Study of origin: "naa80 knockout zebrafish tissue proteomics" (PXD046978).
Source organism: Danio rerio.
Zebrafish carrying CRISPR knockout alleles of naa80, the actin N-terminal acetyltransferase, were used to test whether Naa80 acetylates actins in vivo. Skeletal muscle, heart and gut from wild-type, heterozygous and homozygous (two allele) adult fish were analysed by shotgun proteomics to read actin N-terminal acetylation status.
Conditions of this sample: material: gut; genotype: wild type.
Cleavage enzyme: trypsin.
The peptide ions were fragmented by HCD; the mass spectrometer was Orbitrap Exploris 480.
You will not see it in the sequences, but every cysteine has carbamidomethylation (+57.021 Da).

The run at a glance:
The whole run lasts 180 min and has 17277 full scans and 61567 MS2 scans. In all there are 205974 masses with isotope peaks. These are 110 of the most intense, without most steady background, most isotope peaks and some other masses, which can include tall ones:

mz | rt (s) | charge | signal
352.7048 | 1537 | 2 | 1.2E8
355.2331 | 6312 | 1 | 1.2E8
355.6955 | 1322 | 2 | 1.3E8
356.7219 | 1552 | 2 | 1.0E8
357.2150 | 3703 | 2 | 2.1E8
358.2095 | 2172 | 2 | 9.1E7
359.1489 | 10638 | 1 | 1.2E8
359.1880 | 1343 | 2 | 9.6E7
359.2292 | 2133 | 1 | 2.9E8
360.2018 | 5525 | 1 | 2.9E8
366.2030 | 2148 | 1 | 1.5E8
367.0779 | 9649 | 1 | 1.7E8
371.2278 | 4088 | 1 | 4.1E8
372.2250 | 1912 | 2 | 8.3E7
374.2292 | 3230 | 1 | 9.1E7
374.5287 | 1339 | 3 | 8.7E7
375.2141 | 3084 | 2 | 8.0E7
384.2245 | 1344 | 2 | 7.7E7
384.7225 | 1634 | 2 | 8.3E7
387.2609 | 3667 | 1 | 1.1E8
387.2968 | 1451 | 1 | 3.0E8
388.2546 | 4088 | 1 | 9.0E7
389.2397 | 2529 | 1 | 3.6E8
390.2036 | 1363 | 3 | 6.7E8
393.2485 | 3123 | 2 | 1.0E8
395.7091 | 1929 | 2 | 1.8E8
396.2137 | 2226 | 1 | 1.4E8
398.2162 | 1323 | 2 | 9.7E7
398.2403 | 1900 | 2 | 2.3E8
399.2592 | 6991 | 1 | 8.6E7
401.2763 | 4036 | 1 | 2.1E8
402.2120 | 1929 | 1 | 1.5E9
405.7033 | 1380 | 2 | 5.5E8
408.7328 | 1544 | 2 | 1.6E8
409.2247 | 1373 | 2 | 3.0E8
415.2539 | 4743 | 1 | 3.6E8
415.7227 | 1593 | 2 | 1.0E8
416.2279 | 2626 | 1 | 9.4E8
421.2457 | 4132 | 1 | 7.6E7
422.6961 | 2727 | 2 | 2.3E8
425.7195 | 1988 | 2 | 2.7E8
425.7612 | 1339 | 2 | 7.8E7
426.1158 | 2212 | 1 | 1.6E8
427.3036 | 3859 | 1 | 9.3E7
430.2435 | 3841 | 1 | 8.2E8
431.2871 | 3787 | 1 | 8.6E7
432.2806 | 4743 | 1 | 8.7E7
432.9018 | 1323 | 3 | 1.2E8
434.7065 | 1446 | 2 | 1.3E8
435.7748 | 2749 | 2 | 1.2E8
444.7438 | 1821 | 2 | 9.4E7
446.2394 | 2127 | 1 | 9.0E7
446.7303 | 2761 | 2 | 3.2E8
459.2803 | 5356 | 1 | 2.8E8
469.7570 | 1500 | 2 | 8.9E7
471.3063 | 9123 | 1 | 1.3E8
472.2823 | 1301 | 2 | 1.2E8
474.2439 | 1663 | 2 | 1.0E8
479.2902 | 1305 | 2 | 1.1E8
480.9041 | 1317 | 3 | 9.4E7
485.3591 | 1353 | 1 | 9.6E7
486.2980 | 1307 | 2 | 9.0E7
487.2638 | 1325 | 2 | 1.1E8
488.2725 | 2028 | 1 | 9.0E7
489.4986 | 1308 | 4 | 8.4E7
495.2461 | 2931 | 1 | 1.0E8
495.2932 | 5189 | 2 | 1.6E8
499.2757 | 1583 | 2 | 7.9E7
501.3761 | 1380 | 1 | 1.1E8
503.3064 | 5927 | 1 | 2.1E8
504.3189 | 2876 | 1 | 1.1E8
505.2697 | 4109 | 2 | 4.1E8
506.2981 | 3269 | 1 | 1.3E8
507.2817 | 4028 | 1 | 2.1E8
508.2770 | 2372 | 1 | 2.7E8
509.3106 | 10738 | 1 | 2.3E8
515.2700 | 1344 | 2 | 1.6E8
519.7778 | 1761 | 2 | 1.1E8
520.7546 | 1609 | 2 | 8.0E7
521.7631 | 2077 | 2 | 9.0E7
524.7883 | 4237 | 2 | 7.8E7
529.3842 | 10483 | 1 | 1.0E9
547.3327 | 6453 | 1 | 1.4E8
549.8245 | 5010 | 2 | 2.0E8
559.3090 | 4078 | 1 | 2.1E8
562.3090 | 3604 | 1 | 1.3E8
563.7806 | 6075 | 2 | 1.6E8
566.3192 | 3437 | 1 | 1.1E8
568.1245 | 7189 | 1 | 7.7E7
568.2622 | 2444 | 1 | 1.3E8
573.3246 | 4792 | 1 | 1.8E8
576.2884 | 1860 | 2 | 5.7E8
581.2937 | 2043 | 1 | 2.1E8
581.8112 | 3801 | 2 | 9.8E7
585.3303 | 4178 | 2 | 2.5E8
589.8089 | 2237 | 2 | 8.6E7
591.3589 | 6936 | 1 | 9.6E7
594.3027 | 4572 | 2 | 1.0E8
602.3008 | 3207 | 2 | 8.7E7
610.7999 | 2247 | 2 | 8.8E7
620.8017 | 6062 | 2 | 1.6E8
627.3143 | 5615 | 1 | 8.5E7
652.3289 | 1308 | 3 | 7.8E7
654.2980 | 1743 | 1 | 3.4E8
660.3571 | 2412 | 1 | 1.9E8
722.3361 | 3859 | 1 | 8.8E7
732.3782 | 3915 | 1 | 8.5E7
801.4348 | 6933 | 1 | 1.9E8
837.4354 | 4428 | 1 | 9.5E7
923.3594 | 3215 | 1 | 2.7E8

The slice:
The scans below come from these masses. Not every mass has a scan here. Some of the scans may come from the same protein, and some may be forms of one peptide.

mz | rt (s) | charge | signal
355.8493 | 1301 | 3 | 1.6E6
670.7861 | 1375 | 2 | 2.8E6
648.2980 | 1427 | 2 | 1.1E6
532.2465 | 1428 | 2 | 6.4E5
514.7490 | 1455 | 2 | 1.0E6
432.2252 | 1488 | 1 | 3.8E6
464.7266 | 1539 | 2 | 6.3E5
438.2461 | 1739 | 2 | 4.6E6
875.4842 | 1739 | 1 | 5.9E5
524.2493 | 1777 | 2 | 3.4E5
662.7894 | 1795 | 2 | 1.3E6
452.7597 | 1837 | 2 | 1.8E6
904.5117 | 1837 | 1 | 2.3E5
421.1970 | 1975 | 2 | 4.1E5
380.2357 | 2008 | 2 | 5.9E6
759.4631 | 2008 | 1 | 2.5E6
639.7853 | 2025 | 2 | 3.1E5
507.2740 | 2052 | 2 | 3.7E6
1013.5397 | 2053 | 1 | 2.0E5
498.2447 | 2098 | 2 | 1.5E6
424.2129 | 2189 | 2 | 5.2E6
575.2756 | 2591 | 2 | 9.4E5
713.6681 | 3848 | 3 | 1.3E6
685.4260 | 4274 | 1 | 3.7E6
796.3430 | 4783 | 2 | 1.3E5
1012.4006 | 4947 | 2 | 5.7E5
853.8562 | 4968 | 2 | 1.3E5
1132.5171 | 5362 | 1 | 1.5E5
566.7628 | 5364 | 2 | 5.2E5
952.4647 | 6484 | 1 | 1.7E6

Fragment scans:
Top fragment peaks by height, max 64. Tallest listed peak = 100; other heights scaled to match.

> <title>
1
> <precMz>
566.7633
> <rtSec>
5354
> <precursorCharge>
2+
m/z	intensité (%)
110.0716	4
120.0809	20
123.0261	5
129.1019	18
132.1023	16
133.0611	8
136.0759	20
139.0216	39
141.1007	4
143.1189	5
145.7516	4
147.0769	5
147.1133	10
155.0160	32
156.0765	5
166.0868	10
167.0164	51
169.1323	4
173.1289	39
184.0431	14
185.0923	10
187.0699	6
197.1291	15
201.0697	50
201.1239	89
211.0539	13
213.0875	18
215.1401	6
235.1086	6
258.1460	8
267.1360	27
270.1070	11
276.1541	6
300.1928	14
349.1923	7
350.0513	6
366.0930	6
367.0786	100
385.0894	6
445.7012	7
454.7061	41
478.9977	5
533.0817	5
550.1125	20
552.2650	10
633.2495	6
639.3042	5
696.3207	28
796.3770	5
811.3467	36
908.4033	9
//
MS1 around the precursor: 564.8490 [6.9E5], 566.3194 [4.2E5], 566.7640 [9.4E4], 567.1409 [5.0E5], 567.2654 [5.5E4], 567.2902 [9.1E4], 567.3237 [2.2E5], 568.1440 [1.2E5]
Suggested sequence: [Gln->pyro-Glu]-QLPDGSFEEK (near certain)
Source protein: Complement C3a.1 precursor (c3a.1, A0A8M1P7C1)
Interpreted peaks: 454.7061: y8++, 811.3467: y7, 696.3207: y6, 120.0809: imm(F), 129.1019: y1-H2O, 197.1291: a2, 270.1070: int(PDG), 147.1133: y1, 552.2650: y4, 908.4033: y8, 258.1460: y2-H2O, 445.7012: y8-H2O++, 276.1541: y2, 633.2495: int(PDGSFE), 639.3042: y5

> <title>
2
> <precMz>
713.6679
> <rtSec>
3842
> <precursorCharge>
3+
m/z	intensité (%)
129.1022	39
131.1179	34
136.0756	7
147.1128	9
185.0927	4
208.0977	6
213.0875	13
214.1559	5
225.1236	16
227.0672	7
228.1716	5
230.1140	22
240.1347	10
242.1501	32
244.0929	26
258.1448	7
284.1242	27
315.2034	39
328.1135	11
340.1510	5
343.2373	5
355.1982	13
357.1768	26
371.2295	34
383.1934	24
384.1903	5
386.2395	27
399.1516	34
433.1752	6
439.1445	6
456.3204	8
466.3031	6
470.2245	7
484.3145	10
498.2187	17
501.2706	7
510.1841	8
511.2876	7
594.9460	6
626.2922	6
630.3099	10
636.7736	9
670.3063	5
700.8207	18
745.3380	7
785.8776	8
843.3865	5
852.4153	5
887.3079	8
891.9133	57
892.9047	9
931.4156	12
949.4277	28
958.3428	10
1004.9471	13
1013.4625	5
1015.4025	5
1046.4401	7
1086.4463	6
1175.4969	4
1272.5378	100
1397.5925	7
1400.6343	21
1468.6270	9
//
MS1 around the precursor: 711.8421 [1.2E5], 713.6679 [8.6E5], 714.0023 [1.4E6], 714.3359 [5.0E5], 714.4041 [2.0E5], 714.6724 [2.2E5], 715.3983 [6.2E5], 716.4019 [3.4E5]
Suggested sequence: IQDPDAVKPEDWDEDAPAK (near certain)
Source protein: Calnexin (canx, F1QKS4)
Interpreted peaks: 1272.5378: y11, 891.9133: y16++, 315.2034: y3, 129.1022: y1-H2O, 399.1516: int(DPDA), 242.1501: b2, 949.4277: y17++, 386.2395: y4, 284.1242: int(PDA), 244.0929: int(QD), 357.1768: b3, 383.1934: int(PDAV), 1400.6343: y12, 700.8207: y12++, 225.1236: b2-NH3, 213.0875: int(DP), 355.1982: int(KPE), 1004.9471: y18-NH3++, 931.4156: y8, 328.1135: int(DPD), 630.3099: y6, 240.1347: int(APA), 636.7736: y11++, 147.1128: y1, 785.8776: y14++, 1046.4401: y9, 745.3380: y7, 501.2706: y5, 470.2245: int(KPED), 511.2876: int(PDAVK), 594.9460: y16+++, 843.3865: y15++, 1013.4625: y18++, 340.1510: b3-NH3, 214.1559: a2, 228.1716: int(VK), 1175.4969: y10, 185.0927: int(DP-CO)

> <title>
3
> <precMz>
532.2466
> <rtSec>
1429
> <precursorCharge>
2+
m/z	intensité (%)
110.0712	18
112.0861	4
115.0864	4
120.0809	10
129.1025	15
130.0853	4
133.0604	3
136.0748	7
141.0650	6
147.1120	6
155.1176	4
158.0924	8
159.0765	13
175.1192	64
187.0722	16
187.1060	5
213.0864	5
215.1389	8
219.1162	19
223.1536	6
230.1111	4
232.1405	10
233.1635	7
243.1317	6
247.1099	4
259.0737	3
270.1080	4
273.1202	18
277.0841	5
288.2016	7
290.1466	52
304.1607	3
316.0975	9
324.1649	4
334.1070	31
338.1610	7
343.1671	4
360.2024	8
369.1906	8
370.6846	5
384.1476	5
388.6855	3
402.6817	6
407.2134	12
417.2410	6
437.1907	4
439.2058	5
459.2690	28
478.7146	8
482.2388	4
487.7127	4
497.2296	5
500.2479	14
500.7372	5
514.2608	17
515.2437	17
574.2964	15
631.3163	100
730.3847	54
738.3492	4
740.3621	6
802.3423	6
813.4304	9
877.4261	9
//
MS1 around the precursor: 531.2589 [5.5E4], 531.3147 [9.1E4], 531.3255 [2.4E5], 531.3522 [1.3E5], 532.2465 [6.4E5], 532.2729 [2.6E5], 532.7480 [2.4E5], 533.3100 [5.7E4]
Suggested sequence: GEM[Oxidation]VGDVQGR (near certain)
Source protein: Complement C3a.1 precursor (c3a.1, A0A8M1P7C1)
Interpreted peaks: 631.3163: y6, 175.1192: y1, 730.3847: y7, 334.1070: b3, 459.2690: y4, 219.1162: int(M[Oxidation]V-CO), 187.0722: b2, 574.2964: y5, 500.2479: prec-CH4SO++, 159.0765: a2, 232.1405: y2, 877.4261: y8, 316.0975: b3-H2O, 360.2024: y3, 158.0924: y1-NH3, 277.0841: int(EM[Oxidation]), 247.1099: int(M[Oxidation]V), 112.0861: imm(R-NH3), 270.1080: b3-CH4SO, 259.0737: int(EM[Oxidation]-H2O)

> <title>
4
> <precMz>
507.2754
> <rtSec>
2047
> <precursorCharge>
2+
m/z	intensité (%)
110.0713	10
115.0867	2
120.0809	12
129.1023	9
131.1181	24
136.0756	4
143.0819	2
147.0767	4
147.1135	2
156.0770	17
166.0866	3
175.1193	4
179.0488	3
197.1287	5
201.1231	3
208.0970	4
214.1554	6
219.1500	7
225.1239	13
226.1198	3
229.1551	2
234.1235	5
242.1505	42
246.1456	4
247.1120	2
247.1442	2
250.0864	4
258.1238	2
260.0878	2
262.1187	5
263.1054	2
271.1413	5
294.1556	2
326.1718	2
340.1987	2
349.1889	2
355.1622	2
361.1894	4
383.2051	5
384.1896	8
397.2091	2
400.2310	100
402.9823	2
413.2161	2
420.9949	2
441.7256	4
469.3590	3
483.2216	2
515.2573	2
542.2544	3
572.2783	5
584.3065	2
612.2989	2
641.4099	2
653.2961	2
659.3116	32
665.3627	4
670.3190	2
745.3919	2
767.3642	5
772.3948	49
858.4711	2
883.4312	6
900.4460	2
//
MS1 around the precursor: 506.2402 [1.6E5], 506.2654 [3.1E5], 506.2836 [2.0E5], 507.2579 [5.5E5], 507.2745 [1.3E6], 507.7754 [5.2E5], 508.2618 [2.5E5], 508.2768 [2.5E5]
Suggested sequence: LQISGDPGAR (near certain)
Source protein: Complement C3a.1 precursor (c3a.1, A0A8M1P7C1)
Interpreted peaks: 400.2310: y4, 772.3948: y8, 242.1505: b2, 659.3116: y7, 225.1239: b2-NH3, 883.4312: y9-NH3, 214.1554: a2, 383.2051: y4-NH3, 572.2783: y6, 441.7256: y9-H2O++, 175.1193: y1, 226.1198: int(PGA), 201.1231: int(IS), 515.2573: y5, 900.4460: y9, 260.0878: int(SGD)

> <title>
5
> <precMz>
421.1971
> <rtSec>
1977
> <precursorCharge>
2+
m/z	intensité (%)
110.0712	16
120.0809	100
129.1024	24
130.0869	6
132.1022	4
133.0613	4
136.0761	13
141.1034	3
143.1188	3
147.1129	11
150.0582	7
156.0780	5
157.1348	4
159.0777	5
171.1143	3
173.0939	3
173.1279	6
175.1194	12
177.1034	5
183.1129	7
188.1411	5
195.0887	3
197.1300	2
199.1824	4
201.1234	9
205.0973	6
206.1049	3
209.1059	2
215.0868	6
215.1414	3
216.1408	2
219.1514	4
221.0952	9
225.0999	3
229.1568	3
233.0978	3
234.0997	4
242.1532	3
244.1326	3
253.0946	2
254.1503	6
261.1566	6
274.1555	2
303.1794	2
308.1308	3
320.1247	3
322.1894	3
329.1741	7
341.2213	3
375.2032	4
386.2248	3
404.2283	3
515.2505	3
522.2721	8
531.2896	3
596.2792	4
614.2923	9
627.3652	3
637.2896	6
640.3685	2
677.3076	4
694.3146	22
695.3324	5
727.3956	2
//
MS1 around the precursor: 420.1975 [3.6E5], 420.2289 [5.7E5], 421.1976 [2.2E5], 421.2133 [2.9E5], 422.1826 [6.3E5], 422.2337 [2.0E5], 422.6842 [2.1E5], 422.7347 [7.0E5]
Suggested sequence: FGDFNNK (very likely)
Source protein: Calreticulin (calr, F1Q8W8)
Interpreted peaks: 120.0809: imm(F), 129.1024: y1-H2O, 694.3146: y6, 147.1129: y1, 522.2721: y4, 261.1566: y2, 205.0973: b2, 637.2896: y5, 130.0869: y1-NH3, 177.1034: a2, 375.2032: y3, 244.1326: y2-NH3, 320.1247: b3

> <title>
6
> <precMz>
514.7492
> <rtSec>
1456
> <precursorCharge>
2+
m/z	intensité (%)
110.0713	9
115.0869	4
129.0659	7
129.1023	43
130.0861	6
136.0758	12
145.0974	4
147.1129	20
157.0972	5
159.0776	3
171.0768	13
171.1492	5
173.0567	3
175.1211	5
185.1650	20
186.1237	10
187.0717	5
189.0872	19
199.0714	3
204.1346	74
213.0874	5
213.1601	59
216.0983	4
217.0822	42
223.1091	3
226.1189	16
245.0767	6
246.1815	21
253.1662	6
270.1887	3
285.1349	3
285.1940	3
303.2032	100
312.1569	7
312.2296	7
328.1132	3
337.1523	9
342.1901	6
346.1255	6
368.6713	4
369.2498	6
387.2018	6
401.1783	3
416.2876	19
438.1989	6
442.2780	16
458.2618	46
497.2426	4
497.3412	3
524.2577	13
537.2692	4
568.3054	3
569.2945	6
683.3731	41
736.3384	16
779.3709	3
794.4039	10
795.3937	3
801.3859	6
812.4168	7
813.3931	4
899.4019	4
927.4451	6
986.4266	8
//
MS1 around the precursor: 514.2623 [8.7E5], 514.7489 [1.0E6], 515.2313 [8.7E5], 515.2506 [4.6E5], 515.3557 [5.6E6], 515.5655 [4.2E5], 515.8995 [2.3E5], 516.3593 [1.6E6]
Suggested sequence: TDEPQPDVK (near certain)
Source protein: Calnexin (canx, F1QKS4)
Interpreted peaks: 458.2618: y4, 129.1023: y1-H2O, 217.0822: b2, 683.3731: y6, 246.1815: y2, 147.1129: y1, 189.0872: a2, 794.4039: y7-H2O, 812.4168: y7, 312.1569: int(PDV), 346.1255: b3, 342.1901: y6++, 569.2945: y5-NH3, 438.1989: int(PQPD), 130.0861: y1-NH3, 927.4451: y8, 537.2692: int(PQPDV), 199.0714: b2-H2O, 328.1132: b3-H2O, 795.3937: y7-NH3, 568.3054: y5-H2O

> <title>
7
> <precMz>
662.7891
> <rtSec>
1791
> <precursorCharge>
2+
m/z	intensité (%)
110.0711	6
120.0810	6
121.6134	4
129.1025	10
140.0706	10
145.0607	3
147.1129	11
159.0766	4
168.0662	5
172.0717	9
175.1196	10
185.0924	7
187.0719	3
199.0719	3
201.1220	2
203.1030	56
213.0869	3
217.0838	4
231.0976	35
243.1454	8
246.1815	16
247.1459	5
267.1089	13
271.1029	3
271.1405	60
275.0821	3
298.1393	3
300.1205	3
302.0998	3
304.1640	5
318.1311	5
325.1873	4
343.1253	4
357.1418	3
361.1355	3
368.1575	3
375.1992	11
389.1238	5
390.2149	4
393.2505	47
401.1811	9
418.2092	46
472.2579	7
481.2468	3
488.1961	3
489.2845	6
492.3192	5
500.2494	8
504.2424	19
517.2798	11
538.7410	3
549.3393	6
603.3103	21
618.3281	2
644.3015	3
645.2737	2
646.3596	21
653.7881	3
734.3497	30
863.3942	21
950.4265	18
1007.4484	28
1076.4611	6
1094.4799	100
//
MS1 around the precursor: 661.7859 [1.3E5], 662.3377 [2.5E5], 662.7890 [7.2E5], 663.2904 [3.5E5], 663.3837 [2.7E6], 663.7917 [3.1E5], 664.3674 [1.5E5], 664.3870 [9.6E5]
Suggested sequence: TESGSEMVEAER (near certain)
Source protein: Complement C3a.1 precursor (c3a.1, A0A8M1P7C1)
Interpreted peaks: 1094.4799: y10, 203.1030: a2, 231.0976: b2, 734.3497: y6, 1007.4484: y9, 863.3942: y7, 603.3103: y5, 504.2424: y4, 950.4265: y8, 375.1992: y3, 175.1196: y1, 1076.4611: y10-H2O, 318.1311: b3, 304.1640: y2, 217.0838: int(ES), 357.1418: b4-H2O, 653.7881: prec-H2O++, 199.0719: int(ES-H2O), 300.1205: b3-H2O, 145.0607: int(SG), 538.7410: y10-H2O++, 213.0869: b2-H2O, 361.1355: int(ESGS)

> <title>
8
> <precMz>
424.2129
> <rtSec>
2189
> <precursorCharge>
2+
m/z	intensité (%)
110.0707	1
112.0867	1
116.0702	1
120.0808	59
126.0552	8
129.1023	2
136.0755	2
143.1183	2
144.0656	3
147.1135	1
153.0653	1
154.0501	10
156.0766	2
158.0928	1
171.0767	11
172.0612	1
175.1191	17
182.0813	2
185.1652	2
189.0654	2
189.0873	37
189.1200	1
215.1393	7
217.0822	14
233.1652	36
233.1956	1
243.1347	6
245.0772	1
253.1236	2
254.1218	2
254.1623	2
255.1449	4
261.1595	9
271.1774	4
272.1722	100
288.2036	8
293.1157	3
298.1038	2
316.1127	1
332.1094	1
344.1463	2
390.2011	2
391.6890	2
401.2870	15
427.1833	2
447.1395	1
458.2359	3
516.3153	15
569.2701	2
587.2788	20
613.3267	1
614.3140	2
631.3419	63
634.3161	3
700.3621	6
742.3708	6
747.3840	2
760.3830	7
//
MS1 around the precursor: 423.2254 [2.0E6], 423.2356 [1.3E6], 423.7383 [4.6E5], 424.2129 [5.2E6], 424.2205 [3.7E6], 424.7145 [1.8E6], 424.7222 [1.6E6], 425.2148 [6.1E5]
Suggested sequence: SEDDILR (near certain)
Source protein: Calnexin (canx, F1QKS4)
Interpreted peaks: 631.3419: y5, 189.0873: a2, 175.1191: y1, 516.3153: y4, 401.2870: y3, 217.0822: b2, 288.2036: y2, 760.3830: y6, 742.3708: y6-H2O, 271.1774: y2-NH3, 614.3140: y5-NH3, 344.1463: int(DDI), 613.3267: y5-H2O, 158.0928: y1-NH3, 332.1094: b3, 112.0867: imm(R-NH3), 447.1395: b4

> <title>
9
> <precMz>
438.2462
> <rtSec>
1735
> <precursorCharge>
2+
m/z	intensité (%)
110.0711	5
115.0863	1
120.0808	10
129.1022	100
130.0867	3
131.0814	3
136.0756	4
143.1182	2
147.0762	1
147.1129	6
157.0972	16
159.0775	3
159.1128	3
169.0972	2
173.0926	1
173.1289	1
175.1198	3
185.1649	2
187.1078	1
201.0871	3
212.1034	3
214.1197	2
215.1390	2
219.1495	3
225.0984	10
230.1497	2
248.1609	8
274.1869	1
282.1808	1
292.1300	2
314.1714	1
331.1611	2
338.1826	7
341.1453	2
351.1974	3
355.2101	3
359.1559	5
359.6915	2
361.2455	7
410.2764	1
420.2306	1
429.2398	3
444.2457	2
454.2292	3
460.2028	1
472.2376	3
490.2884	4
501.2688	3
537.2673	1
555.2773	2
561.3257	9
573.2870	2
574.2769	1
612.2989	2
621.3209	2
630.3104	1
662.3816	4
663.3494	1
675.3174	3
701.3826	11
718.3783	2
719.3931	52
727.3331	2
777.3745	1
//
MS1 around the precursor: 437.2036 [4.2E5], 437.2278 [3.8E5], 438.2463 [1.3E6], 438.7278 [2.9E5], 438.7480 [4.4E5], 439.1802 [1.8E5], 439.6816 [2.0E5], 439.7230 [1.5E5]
Suggested sequence: GVGTAELTK (near certain)
Source protein: Complement C3a.1 precursor (c3a.1, A0A8M1P7C1)
Interpreted peaks: 129.1022: a2, 719.3931: y7, 157.0972: b2, 701.3826: y7-H2O, 561.3257: y5, 248.1609: y2, 361.2455: y3, 147.1129: y1, 359.1559: int(GTAE), 490.2884: y4, 429.2398: prec-H2O++, 351.1974: y7-H2O++, 131.0814: int(GT-CO), 201.0871: int(AE), 130.0867: y1-NH3, 159.0775: int(GT), 214.1197: b3, 215.1390: int(LT), 230.1497: y2-H2O, 314.1714: int(AEL), 173.0926: int(TA)

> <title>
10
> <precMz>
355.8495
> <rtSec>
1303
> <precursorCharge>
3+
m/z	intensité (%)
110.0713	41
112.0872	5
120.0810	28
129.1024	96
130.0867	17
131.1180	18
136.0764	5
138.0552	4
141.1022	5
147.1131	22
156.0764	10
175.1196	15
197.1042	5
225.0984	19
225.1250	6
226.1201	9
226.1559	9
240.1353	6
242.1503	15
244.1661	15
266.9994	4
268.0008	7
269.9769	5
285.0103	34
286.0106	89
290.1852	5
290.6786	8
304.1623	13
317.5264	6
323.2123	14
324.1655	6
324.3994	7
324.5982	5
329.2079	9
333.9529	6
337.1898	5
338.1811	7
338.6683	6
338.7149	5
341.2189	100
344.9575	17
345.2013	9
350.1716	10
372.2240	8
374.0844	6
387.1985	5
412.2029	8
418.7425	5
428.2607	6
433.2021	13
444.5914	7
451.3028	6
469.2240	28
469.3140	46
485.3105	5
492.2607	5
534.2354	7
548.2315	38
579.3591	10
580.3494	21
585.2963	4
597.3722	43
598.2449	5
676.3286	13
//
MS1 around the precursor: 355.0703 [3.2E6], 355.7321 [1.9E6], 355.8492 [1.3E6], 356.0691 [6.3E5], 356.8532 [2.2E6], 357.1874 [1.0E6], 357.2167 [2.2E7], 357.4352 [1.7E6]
Suggested sequence: KGGFKDEER (near certain)
Source protein: Complement C3a.1 precursor (c3a.1, A0A8M1P7C1)
Interpreted peaks: 548.2315: y4, 469.2240: y8++, 120.0810: imm(F), 175.1196: y1, 433.2021: y3, 676.3286: y5, 304.1623: y2, 350.1716: prec-NH3+++, 226.1201: b3-NH3, 412.2029: y6++, 338.6683: y5++, 112.0872: imm(R-NH3)

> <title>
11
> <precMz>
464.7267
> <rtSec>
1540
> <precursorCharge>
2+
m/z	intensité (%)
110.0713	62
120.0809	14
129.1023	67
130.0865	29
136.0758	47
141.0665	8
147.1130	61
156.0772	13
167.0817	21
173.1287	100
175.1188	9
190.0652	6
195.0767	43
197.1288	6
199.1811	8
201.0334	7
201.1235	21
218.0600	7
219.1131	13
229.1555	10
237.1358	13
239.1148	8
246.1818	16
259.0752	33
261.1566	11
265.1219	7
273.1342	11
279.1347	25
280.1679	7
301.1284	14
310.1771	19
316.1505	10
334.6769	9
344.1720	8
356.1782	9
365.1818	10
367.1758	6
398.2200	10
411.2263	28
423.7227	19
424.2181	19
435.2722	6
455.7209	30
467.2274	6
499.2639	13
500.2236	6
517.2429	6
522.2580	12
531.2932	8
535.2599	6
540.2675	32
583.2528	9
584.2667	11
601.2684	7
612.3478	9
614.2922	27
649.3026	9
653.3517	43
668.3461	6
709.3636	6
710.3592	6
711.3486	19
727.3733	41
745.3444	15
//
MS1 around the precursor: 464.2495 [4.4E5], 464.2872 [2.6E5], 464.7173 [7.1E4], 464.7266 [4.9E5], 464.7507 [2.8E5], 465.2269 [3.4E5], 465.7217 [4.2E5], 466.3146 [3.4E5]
Suggested sequence: QM[Oxidation]IETYK (near certain)
Source protein: Complement C3a.1 precursor (c3a.1, A0A8M1P7C1)
Interpreted peaks: 129.1023: y1-H2O, 147.1130: y1, 136.0758: imm(Y), 653.3517: y5, 259.0752: b2-NH3, 540.2675: y4, 455.7209: prec-H2O++, 130.0865: y1-NH3, 411.2263: y3, 310.1771: y2, 522.2580: y4-H2O, 601.2684: b5-H2O, 500.2236: b4-H2O

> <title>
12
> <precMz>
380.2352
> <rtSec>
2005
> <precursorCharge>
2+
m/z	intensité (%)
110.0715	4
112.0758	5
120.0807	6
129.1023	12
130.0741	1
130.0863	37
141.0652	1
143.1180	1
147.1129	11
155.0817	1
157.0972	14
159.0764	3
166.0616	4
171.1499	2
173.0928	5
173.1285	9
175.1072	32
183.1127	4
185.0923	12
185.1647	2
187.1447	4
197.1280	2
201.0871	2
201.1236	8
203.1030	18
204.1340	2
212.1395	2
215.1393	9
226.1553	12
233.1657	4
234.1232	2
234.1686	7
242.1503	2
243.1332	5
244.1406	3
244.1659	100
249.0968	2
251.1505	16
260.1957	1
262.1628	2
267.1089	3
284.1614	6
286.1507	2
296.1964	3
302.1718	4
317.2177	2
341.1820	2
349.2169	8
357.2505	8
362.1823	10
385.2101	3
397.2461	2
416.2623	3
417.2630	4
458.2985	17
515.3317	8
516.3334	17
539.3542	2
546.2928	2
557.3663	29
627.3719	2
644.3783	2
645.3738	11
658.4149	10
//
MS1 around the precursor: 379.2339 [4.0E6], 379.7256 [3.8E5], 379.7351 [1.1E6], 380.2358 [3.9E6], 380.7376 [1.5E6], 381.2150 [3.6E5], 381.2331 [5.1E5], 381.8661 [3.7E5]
Suggested sequence: TTVTIPK (near certain)
Source protein: Complement C3a.1 precursor (c3a.1, A0A8M1P7C1)
Interpreted peaks: 244.1659: y2, 130.0863: y1-NH3, 175.1072: a2, 557.3663: y5, 203.1030: b2, 458.2985: y4, 226.1553: y2-H2O, 185.0923: b2-H2O, 129.1023: y1-H2O, 147.1129: y1, 658.4149: y6, 173.1285: int(TV-CO), 215.1393: int(TI), 357.2505: y3, 201.1236: int(TV), 284.1614: b3-H2O, 187.1447: int(TI-CO), 183.1127: int(TV-H2O), 302.1718: b3, 385.2101: b4-H2O, 197.1280: int(TI-H2O), 539.3542: y5-H2O

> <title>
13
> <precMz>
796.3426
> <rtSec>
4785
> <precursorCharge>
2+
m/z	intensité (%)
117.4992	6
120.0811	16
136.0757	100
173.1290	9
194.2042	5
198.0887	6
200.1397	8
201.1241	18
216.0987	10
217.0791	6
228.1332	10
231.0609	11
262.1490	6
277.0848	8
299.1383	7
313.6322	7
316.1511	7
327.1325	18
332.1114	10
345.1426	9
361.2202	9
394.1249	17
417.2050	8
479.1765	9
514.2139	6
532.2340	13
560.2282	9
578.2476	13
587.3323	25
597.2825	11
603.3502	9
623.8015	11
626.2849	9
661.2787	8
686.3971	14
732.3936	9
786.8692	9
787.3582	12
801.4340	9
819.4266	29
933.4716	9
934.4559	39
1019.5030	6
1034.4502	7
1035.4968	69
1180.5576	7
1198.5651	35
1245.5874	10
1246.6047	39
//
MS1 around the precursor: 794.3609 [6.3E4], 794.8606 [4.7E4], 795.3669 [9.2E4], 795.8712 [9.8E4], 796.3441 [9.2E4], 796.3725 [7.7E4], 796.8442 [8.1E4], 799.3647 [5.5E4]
Suggested sequence: DDYYTDSEEIVSR (near certain)
Source protein: Complement C3a.1 precursor (c3a.1, A0A8M1P7C1)
Interpreted peaks: 136.0757: imm(Y), 1035.4968: y9, 934.4559: y8, 1198.5651: y10, 819.4266: y7, 327.1325: int(YY), 394.1249: b3, 231.0609: b2, 332.1114: int(DSE), 732.3936: y6, 603.3502: y5, 361.2202: y3, 299.1383: int(YY-CO), 1180.5576: y10-H2O, 262.1490: y2

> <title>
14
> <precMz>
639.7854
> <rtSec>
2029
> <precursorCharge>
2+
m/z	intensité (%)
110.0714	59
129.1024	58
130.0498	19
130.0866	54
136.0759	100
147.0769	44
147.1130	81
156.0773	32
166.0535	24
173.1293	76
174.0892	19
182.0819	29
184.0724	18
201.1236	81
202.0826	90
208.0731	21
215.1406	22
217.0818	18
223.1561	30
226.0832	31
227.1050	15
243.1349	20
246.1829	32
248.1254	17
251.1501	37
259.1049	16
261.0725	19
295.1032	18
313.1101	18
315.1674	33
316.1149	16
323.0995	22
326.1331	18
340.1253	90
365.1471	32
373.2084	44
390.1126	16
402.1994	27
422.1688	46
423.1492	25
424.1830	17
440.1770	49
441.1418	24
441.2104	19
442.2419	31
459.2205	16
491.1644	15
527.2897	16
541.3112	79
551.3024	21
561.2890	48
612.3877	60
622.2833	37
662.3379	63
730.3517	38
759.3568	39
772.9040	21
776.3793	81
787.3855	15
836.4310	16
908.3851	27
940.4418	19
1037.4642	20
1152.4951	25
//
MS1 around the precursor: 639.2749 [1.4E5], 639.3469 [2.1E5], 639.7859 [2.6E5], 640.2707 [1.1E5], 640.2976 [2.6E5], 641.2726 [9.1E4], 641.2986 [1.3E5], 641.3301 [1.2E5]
Suggested sequence: [Gln->pyro-Glu]-QNNYNTGEEVK (near certain)
Source protein: Complement C3a.1 precursor (c3a.1, A0A8M1P7C1)
Interpreted peaks: 136.0759: imm(Y), 340.1253: b3, 776.3793: y7, 147.1130: y1, 662.3379: y6, 129.1024: y1-H2O, 130.0866: y1-NH3, 561.2890: y5, 759.3568: y7-NH3, 246.1829: y2, 226.0832: b2, 323.0995: b3-NH3, 208.0731: b2-H2O, 316.1149: int(GEE)

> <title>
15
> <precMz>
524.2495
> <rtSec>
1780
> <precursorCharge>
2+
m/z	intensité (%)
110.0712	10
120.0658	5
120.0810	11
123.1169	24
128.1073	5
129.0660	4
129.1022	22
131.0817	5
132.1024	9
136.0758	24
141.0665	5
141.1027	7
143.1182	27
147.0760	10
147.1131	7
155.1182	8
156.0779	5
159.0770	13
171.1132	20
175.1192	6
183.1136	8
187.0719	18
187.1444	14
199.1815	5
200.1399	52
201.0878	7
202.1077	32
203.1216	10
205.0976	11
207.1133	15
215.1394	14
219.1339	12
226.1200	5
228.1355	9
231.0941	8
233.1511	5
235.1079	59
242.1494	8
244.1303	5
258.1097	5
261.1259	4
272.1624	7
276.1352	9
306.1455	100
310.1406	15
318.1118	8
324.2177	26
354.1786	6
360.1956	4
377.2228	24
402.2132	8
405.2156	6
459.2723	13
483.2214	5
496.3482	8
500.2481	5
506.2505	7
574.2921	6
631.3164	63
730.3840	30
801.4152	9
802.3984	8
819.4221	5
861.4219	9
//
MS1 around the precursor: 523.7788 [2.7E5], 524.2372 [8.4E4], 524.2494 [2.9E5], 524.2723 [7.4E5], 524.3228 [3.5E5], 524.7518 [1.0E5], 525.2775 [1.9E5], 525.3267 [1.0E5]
Compared with scan 3, this peptide measures about 15.99 Da lighter. Recurring here: scan 3's b2, y1, y3, y4, y5, y6 and y7. Shifted by that mass: that scan's b3 to 318.1118, y8 to 861.4219.
Suggested sequence: GEMVGDVQGR (near certain)
Source protein: Complement C3a.1 precursor (c3a.1, A0A8M1P7C1)
Interpreted peaks: 631.3164: y6, 730.3840: y7, 187.0719: b2, 459.2723: y4, 159.0770: a2, 861.4219: y8, 318.1118: b3, 574.2921: y5, 175.1192: y1, 360.1956: y3

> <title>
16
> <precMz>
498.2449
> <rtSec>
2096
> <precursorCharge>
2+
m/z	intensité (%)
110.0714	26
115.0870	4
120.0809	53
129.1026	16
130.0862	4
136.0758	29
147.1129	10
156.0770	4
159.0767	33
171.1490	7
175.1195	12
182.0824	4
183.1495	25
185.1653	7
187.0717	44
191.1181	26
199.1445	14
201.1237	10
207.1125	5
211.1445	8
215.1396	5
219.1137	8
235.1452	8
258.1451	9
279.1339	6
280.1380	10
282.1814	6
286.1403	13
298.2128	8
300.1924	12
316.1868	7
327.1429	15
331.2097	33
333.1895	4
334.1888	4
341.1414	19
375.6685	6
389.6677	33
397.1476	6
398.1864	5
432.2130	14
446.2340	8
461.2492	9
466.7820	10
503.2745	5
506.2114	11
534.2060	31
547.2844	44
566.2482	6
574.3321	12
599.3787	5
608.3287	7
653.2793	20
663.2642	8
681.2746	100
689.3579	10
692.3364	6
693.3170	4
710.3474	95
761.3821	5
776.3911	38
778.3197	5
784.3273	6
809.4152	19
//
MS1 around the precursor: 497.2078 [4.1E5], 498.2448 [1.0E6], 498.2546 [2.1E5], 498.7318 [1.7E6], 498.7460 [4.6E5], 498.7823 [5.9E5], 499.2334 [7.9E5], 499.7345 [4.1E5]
Suggested sequence: DAVYTDGVR (near certain)
Source protein: Complement C3a.1 precursor (c3a.1, A0A8M1P7C1)
Interpreted peaks: 710.3474: y6, 547.2844: y5, 187.0717: b2, 159.0767: a2, 331.2097: y3, 136.0758: imm(Y), 809.4152: y7, 432.2130: y8-NH3++, 286.1403: b3, 175.1195: y1, 258.1451: a3, 446.2340: y4, 692.3364: y6-H2O, 693.3170: y6-NH3

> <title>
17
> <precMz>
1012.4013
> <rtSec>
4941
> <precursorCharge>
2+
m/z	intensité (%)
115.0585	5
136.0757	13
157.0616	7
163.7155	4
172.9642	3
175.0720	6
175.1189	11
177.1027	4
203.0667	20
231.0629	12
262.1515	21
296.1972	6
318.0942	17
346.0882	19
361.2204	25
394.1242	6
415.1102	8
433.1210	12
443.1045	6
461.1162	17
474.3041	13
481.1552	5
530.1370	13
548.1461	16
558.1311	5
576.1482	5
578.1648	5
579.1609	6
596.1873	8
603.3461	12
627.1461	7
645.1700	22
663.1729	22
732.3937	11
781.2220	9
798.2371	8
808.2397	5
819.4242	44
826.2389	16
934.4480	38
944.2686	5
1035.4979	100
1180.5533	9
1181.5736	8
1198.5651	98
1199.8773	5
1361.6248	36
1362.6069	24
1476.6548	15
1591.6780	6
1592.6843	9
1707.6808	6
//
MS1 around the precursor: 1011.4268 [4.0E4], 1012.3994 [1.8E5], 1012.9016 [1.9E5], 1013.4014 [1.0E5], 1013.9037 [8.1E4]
Relative to scan 13, the neutral mass is about 432.12 Da heavier. Shared peaks include scan 13's y2, y3, y5, y6, y7, y8, y9 and y10. Moved by the same mass: that scan's b2 to 663.1729 (b6 here), b3 to 826.2389 (b7 here).
Suggested sequence: SDDDDDYYTDSEEIVSR (near certain)
Source protein: Complement C3a.1 precursor (c3a.1, A0A8M1P7C1)
Interpreted peaks: 1035.4979: y9, 1198.5651: y10, 819.4242: y7, 934.4480: y8, 1361.6248: y11, 361.2204: y3, 645.1700: b6-H2O, 663.1729: b6, 262.1515: y2, 203.0667: b2, 346.0882: int(DDD), 318.0942: b3, 461.1162: int(DDDD), 826.2389: b7, 548.1461: b5, 1476.6548: y12, 474.3041: y4, 136.0757: imm(Y), 530.1370: b5-H2O, 231.0629: int(DD), 603.3461: y5, 433.1210: b4, 732.3937: y6, 175.1189: y1, 1592.6843: y13 isotope, 1180.5533: y10-H2O, 415.1102: b4-H2O, 1591.6780: y13, 175.0720: a2, 394.1242: int(DDY)

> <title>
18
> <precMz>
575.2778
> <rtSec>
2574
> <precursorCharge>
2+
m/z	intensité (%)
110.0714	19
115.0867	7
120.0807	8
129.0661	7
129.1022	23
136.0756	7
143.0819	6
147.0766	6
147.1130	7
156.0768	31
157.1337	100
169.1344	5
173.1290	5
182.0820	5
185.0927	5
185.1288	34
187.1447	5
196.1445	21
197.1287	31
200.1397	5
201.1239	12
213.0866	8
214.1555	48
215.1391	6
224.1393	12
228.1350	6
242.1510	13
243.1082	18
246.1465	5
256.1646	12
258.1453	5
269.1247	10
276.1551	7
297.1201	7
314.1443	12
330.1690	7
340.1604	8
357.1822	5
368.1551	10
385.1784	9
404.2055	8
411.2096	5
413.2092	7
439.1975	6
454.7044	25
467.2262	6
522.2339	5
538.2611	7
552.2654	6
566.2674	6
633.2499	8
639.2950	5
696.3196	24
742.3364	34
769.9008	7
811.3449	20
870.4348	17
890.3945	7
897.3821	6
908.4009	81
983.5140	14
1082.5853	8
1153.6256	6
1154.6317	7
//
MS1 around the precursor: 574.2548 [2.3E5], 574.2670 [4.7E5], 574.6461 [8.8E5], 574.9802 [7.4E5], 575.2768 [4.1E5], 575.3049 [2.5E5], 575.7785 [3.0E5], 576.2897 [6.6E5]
Relative to scan 1, this peptide measures about 17.03 Da heavier. Recurring here: scan 1's y1, y2, y4, y5, y6, y7, y8 and y8++.
Suggested sequence: QLPDGSFEEK (near certain)
Source protein: Complement C3a.1 precursor (c3a.1, A0A8M1P7C1)
Interpreted peaks: 908.4009: y8, 214.1555: a2, 454.7044: y8++, 696.3196: y6, 129.1022: y1-H2O, 811.3449: y7, 242.1510: b2, 224.1393: b2-H2O, 633.2499: int(PDGSFE), 120.0807: imm(F), 147.1130: y1, 276.1551: y2, 890.3945: y8-H2O, 566.2674: prec-H2O++, 552.2654: y4, 258.1453: y2-H2O, 639.2950: y5

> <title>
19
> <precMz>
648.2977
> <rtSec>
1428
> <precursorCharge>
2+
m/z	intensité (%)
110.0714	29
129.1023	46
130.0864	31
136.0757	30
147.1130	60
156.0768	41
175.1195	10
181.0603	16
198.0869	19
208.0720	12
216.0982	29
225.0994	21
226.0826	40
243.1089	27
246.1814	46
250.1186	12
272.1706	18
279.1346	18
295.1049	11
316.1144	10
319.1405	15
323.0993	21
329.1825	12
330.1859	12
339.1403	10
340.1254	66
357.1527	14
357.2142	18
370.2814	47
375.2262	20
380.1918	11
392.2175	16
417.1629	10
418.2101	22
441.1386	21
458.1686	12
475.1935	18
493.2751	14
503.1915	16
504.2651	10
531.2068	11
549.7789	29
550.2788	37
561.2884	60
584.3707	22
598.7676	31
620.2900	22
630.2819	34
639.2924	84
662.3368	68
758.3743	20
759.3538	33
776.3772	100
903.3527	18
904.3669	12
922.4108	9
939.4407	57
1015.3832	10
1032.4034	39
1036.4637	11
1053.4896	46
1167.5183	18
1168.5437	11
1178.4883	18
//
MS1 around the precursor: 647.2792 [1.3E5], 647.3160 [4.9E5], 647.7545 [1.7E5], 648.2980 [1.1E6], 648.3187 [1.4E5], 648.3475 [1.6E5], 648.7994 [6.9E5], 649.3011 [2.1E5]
Compared with scan 14, this peptide measures about 17.02 Da heavier. Recurring here: scan 14's y1, y2, y5, y6 and y7. Shifted by that mass: that scan's b2 to 243.1089, b3 to 357.1527.
Suggested sequence: QNNYNTGEEVK (near certain)
Source protein: Complement C3a.1 precursor (c3a.1, A0A8M1P7C1)
Interpreted peaks: 776.3772: y7, 639.2924: prec-H2O++, 662.3368: y6, 340.1254: b3-NH3, 147.1130: y1, 561.2884: y5, 939.4407: y8, 129.1023: y1-H2O, 1053.4896: y9, 246.1814: y2, 226.0826: b2-NH3, 1032.4034: b9-H2O, 759.3538: y7-NH3, 130.0864: y1-NH3, 136.0757: imm(Y), 216.0982: int(NT), 243.1089: b2, 225.0994: b2-H2O, 758.3743: y7-H2O, 375.2262: y3, 198.0869: int(NT-H2O), 357.2142: y3-H2O, 903.3527: b8-H2O, 1167.5183: y10, 503.1915: b4-NH3, 357.1527: b3, 1036.4637: y9-NH3, 504.2651: y4, 339.1403: b3-H2O, 316.1144: int(GEE), 417.1629: int(TGEE), 922.4108: y8-NH3

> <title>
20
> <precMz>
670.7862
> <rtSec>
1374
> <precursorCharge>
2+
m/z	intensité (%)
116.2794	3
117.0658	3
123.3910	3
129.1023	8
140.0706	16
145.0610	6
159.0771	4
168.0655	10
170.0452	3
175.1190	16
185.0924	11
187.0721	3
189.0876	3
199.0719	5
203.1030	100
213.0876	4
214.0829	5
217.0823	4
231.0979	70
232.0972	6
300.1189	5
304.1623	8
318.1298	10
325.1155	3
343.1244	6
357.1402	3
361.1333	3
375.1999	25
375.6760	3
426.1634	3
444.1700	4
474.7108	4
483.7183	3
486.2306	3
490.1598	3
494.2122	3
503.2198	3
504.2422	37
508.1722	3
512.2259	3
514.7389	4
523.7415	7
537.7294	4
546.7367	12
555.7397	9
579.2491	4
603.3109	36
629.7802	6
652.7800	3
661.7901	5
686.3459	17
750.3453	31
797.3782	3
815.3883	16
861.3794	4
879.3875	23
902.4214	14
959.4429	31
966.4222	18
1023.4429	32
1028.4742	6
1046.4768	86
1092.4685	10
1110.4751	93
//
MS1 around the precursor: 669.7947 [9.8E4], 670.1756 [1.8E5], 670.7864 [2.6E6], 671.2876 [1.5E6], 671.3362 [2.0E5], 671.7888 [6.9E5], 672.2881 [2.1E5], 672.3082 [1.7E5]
Compared with scan 7, this peptide measures about 15.99 Da heavier. Shared peaks include that scan's b2, b3, y1, y2, y3, y4 and y5. Shifted by that mass: scan 7's y6 to 750.3453, y7 to 879.3875, y8 to 966.4222, y9 to 1023.4429, y10 to 1110.4751.
Suggested sequence: TESGSEM[Oxidation]VEAER (near certain)
Source protein: Complement C3a.1 precursor (c3a.1, A0A8M1P7C1)
Interpreted peaks: 203.1030: a2, 1110.4751: y10, 1046.4768: y10-CH4SO, 231.0979: b2, 504.2422: y4, 603.3109: y5, 1023.4429: y9, 750.3453: y6, 959.4429: y9-CH4SO, 375.1999: y3, 879.3875: y7, 966.4222: y8, 686.3459: y6-CH4SO, 815.3883: y7-CH4SO, 175.1190: y1, 902.4214: y8-CH4SO, 546.7367: y10-H2O++, 318.1298: b3, 1092.4685: y10-H2O, 555.7397: y10++, 304.1623: y2, 523.7415: y10-CH4SO++, 145.0610: int(SG), 300.1189: b3-H2O, 199.0719: int(ES-H2O), 861.3794: y7-H2O, 444.1700: b5-H2O, 474.7108: y8-H2O++, 213.0876: b2-H2O, 217.0823: int(ES), 361.1333: int(ESGS), 483.7183: y8++, 512.2259: y9++, 357.1402: b4-H2O, 375.6760: y6++, 503.2198: y9-H2O++, 189.0876: int(ES-CO), 486.2306: y4-H2O, 117.0658: int(SG-CO)

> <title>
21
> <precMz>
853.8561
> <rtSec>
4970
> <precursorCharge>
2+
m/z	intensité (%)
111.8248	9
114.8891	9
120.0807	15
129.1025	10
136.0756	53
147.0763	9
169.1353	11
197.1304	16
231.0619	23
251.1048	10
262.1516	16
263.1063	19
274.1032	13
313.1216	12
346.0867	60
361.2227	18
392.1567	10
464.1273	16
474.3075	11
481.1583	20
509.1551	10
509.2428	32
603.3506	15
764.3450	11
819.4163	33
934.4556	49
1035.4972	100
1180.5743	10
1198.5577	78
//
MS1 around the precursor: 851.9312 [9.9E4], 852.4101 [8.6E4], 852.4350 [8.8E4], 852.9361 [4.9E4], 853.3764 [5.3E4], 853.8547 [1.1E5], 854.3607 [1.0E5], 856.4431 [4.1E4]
Relative to scan 13, this peptide measures about 115.03 Da heavier. Recurring here: scan 13's b2, y2, y3, y5, y7, y8, y9 and y10. Shifted by that mass: that scan's b3 to 509.1551 (b4 here).
Suggested sequence: DDDYYTDSEEIVSR (near certain)
Source protein: Complement C3a.1 precursor (c3a.1, A0A8M1P7C1)
Interpreted peaks: 1035.4972: y9, 1198.5577: y10, 346.0867: b3, 136.0756: imm(Y), 934.4556: y8, 819.4163: y7, 509.2428: y9-H2O++, 231.0619: b2, 481.1583: a4, 361.2227: y3, 262.1516: y2, 603.3506: y5, 474.3075: y4, 509.1551: b4

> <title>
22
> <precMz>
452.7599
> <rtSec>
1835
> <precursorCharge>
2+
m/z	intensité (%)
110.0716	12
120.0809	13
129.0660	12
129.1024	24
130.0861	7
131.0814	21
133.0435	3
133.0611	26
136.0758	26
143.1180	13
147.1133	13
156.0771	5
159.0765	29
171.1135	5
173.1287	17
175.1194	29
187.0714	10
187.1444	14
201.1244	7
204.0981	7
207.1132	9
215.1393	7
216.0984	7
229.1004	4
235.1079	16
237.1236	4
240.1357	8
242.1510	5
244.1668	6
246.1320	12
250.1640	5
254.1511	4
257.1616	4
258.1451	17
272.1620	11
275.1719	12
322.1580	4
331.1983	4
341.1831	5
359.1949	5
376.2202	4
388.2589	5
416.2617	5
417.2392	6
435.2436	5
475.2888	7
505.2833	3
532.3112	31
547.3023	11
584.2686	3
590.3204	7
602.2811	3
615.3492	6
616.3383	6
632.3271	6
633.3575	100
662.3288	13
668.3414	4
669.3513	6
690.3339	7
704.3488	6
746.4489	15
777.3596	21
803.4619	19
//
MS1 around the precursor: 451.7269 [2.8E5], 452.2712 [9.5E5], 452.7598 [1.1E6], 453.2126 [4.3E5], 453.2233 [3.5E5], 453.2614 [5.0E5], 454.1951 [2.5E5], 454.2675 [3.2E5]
Suggested sequence: TGITGSLQK (near certain)
Source protein: Complement C3a.1 precursor (c3a.1, A0A8M1P7C1)
Interpreted peaks: 633.3575: y6, 532.3112: y5, 159.0765: b2, 129.1024: y1-H2O, 131.0814: a2, 803.4619: y8, 173.1287: int(SL-CO), 258.1451: y2-NH3, 746.4489: y7, 187.1444: int(IT-CO), 147.1133: y1, 143.1180: int(GI-CO), 275.1719: y2, 272.1620: b3, 130.0861: y1-NH3, 215.1393: int(IT), 201.1244: int(SL), 475.2888: y4, 615.3492: y6-H2O, 244.1668: a3, 616.3383: y6-NH3, 242.1510: int(LQ), 359.1949: int(ITGS), 388.2589: y3, 171.1135: int(GI), 257.1616: y2-H2O, 254.1511: b3-H2O

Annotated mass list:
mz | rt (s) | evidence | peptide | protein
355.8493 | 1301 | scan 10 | KGGFKDEER | c3a.1
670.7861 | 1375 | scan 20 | TESGSEM[Oxidation]VEAER | c3a.1
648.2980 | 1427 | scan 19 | QNNYNTGEEVK | c3a.1
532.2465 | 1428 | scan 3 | GEM[Oxidation]VGDVQGR | c3a.1
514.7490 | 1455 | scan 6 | TDEPQPDVK | canx
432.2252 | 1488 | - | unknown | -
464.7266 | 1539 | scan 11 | QM[Oxidation]IETYK | c3a.1
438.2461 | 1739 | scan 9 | GVGTAELTK | c3a.1
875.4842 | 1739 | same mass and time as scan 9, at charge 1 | GVGTAELTK | c3a.1
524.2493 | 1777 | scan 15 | GEMVGDVQGR | c3a.1
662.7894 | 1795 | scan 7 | TESGSEMVEAER | c3a.1
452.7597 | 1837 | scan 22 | TGITGSLQK | c3a.1
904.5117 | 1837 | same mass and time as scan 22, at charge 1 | TGITGSLQK | c3a.1
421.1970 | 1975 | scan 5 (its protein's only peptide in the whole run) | FGDFNNK | calr (rests on one peptide)
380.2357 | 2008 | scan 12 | TTVTIPK | c3a.1
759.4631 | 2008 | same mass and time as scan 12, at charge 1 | TTVTIPK | c3a.1
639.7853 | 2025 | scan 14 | [Gln->pyro-Glu]-QNNYNTGEEVK | c3a.1
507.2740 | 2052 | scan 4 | LQISGDPGAR | c3a.1
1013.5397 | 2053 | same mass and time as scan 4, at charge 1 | LQISGDPGAR | c3a.1
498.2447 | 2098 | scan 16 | DAVYTDGVR | c3a.1
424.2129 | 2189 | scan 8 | SEDDILR | canx
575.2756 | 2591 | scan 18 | QLPDGSFEEK | c3a.1
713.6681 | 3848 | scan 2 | IQDPDAVKPEDWDEDAPAK | canx
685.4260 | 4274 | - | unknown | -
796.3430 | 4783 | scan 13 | DDYYTDSEEIVSR | c3a.1
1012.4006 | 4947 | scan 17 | SDDDDDYYTDSEEIVSR | c3a.1
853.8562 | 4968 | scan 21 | DDDYYTDSEEIVSR | c3a.1
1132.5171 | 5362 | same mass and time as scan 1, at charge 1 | [Gln->pyro-Glu]-QLPDGSFEEK | c3a.1
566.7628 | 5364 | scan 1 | [Gln->pyro-Glu]-QLPDGSFEEK | c3a.1
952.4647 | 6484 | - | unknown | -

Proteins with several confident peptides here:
- Scans 1, 3, 4, 7, 9, 10, 11, 12, 13, 14, 15, 16, 17, 18, 19, 20, 21 and 22: 14 peptides of Complement C3a.1 precursor (c3a.1, A0A8M1P7C1). These scans cover residues 280-288, 294-309, 327-338, 558-578, 737-753, 870-876, 904-912, 1095-1104, 1110-1119 and 1504-1512 of its 1643 residues.
- Scans 2, 6 and 8: 3 peptides of Calnexin (canx, F1QKS4). These scans cover residues 301-319, 528-536 and 583-589 of its 600 residues.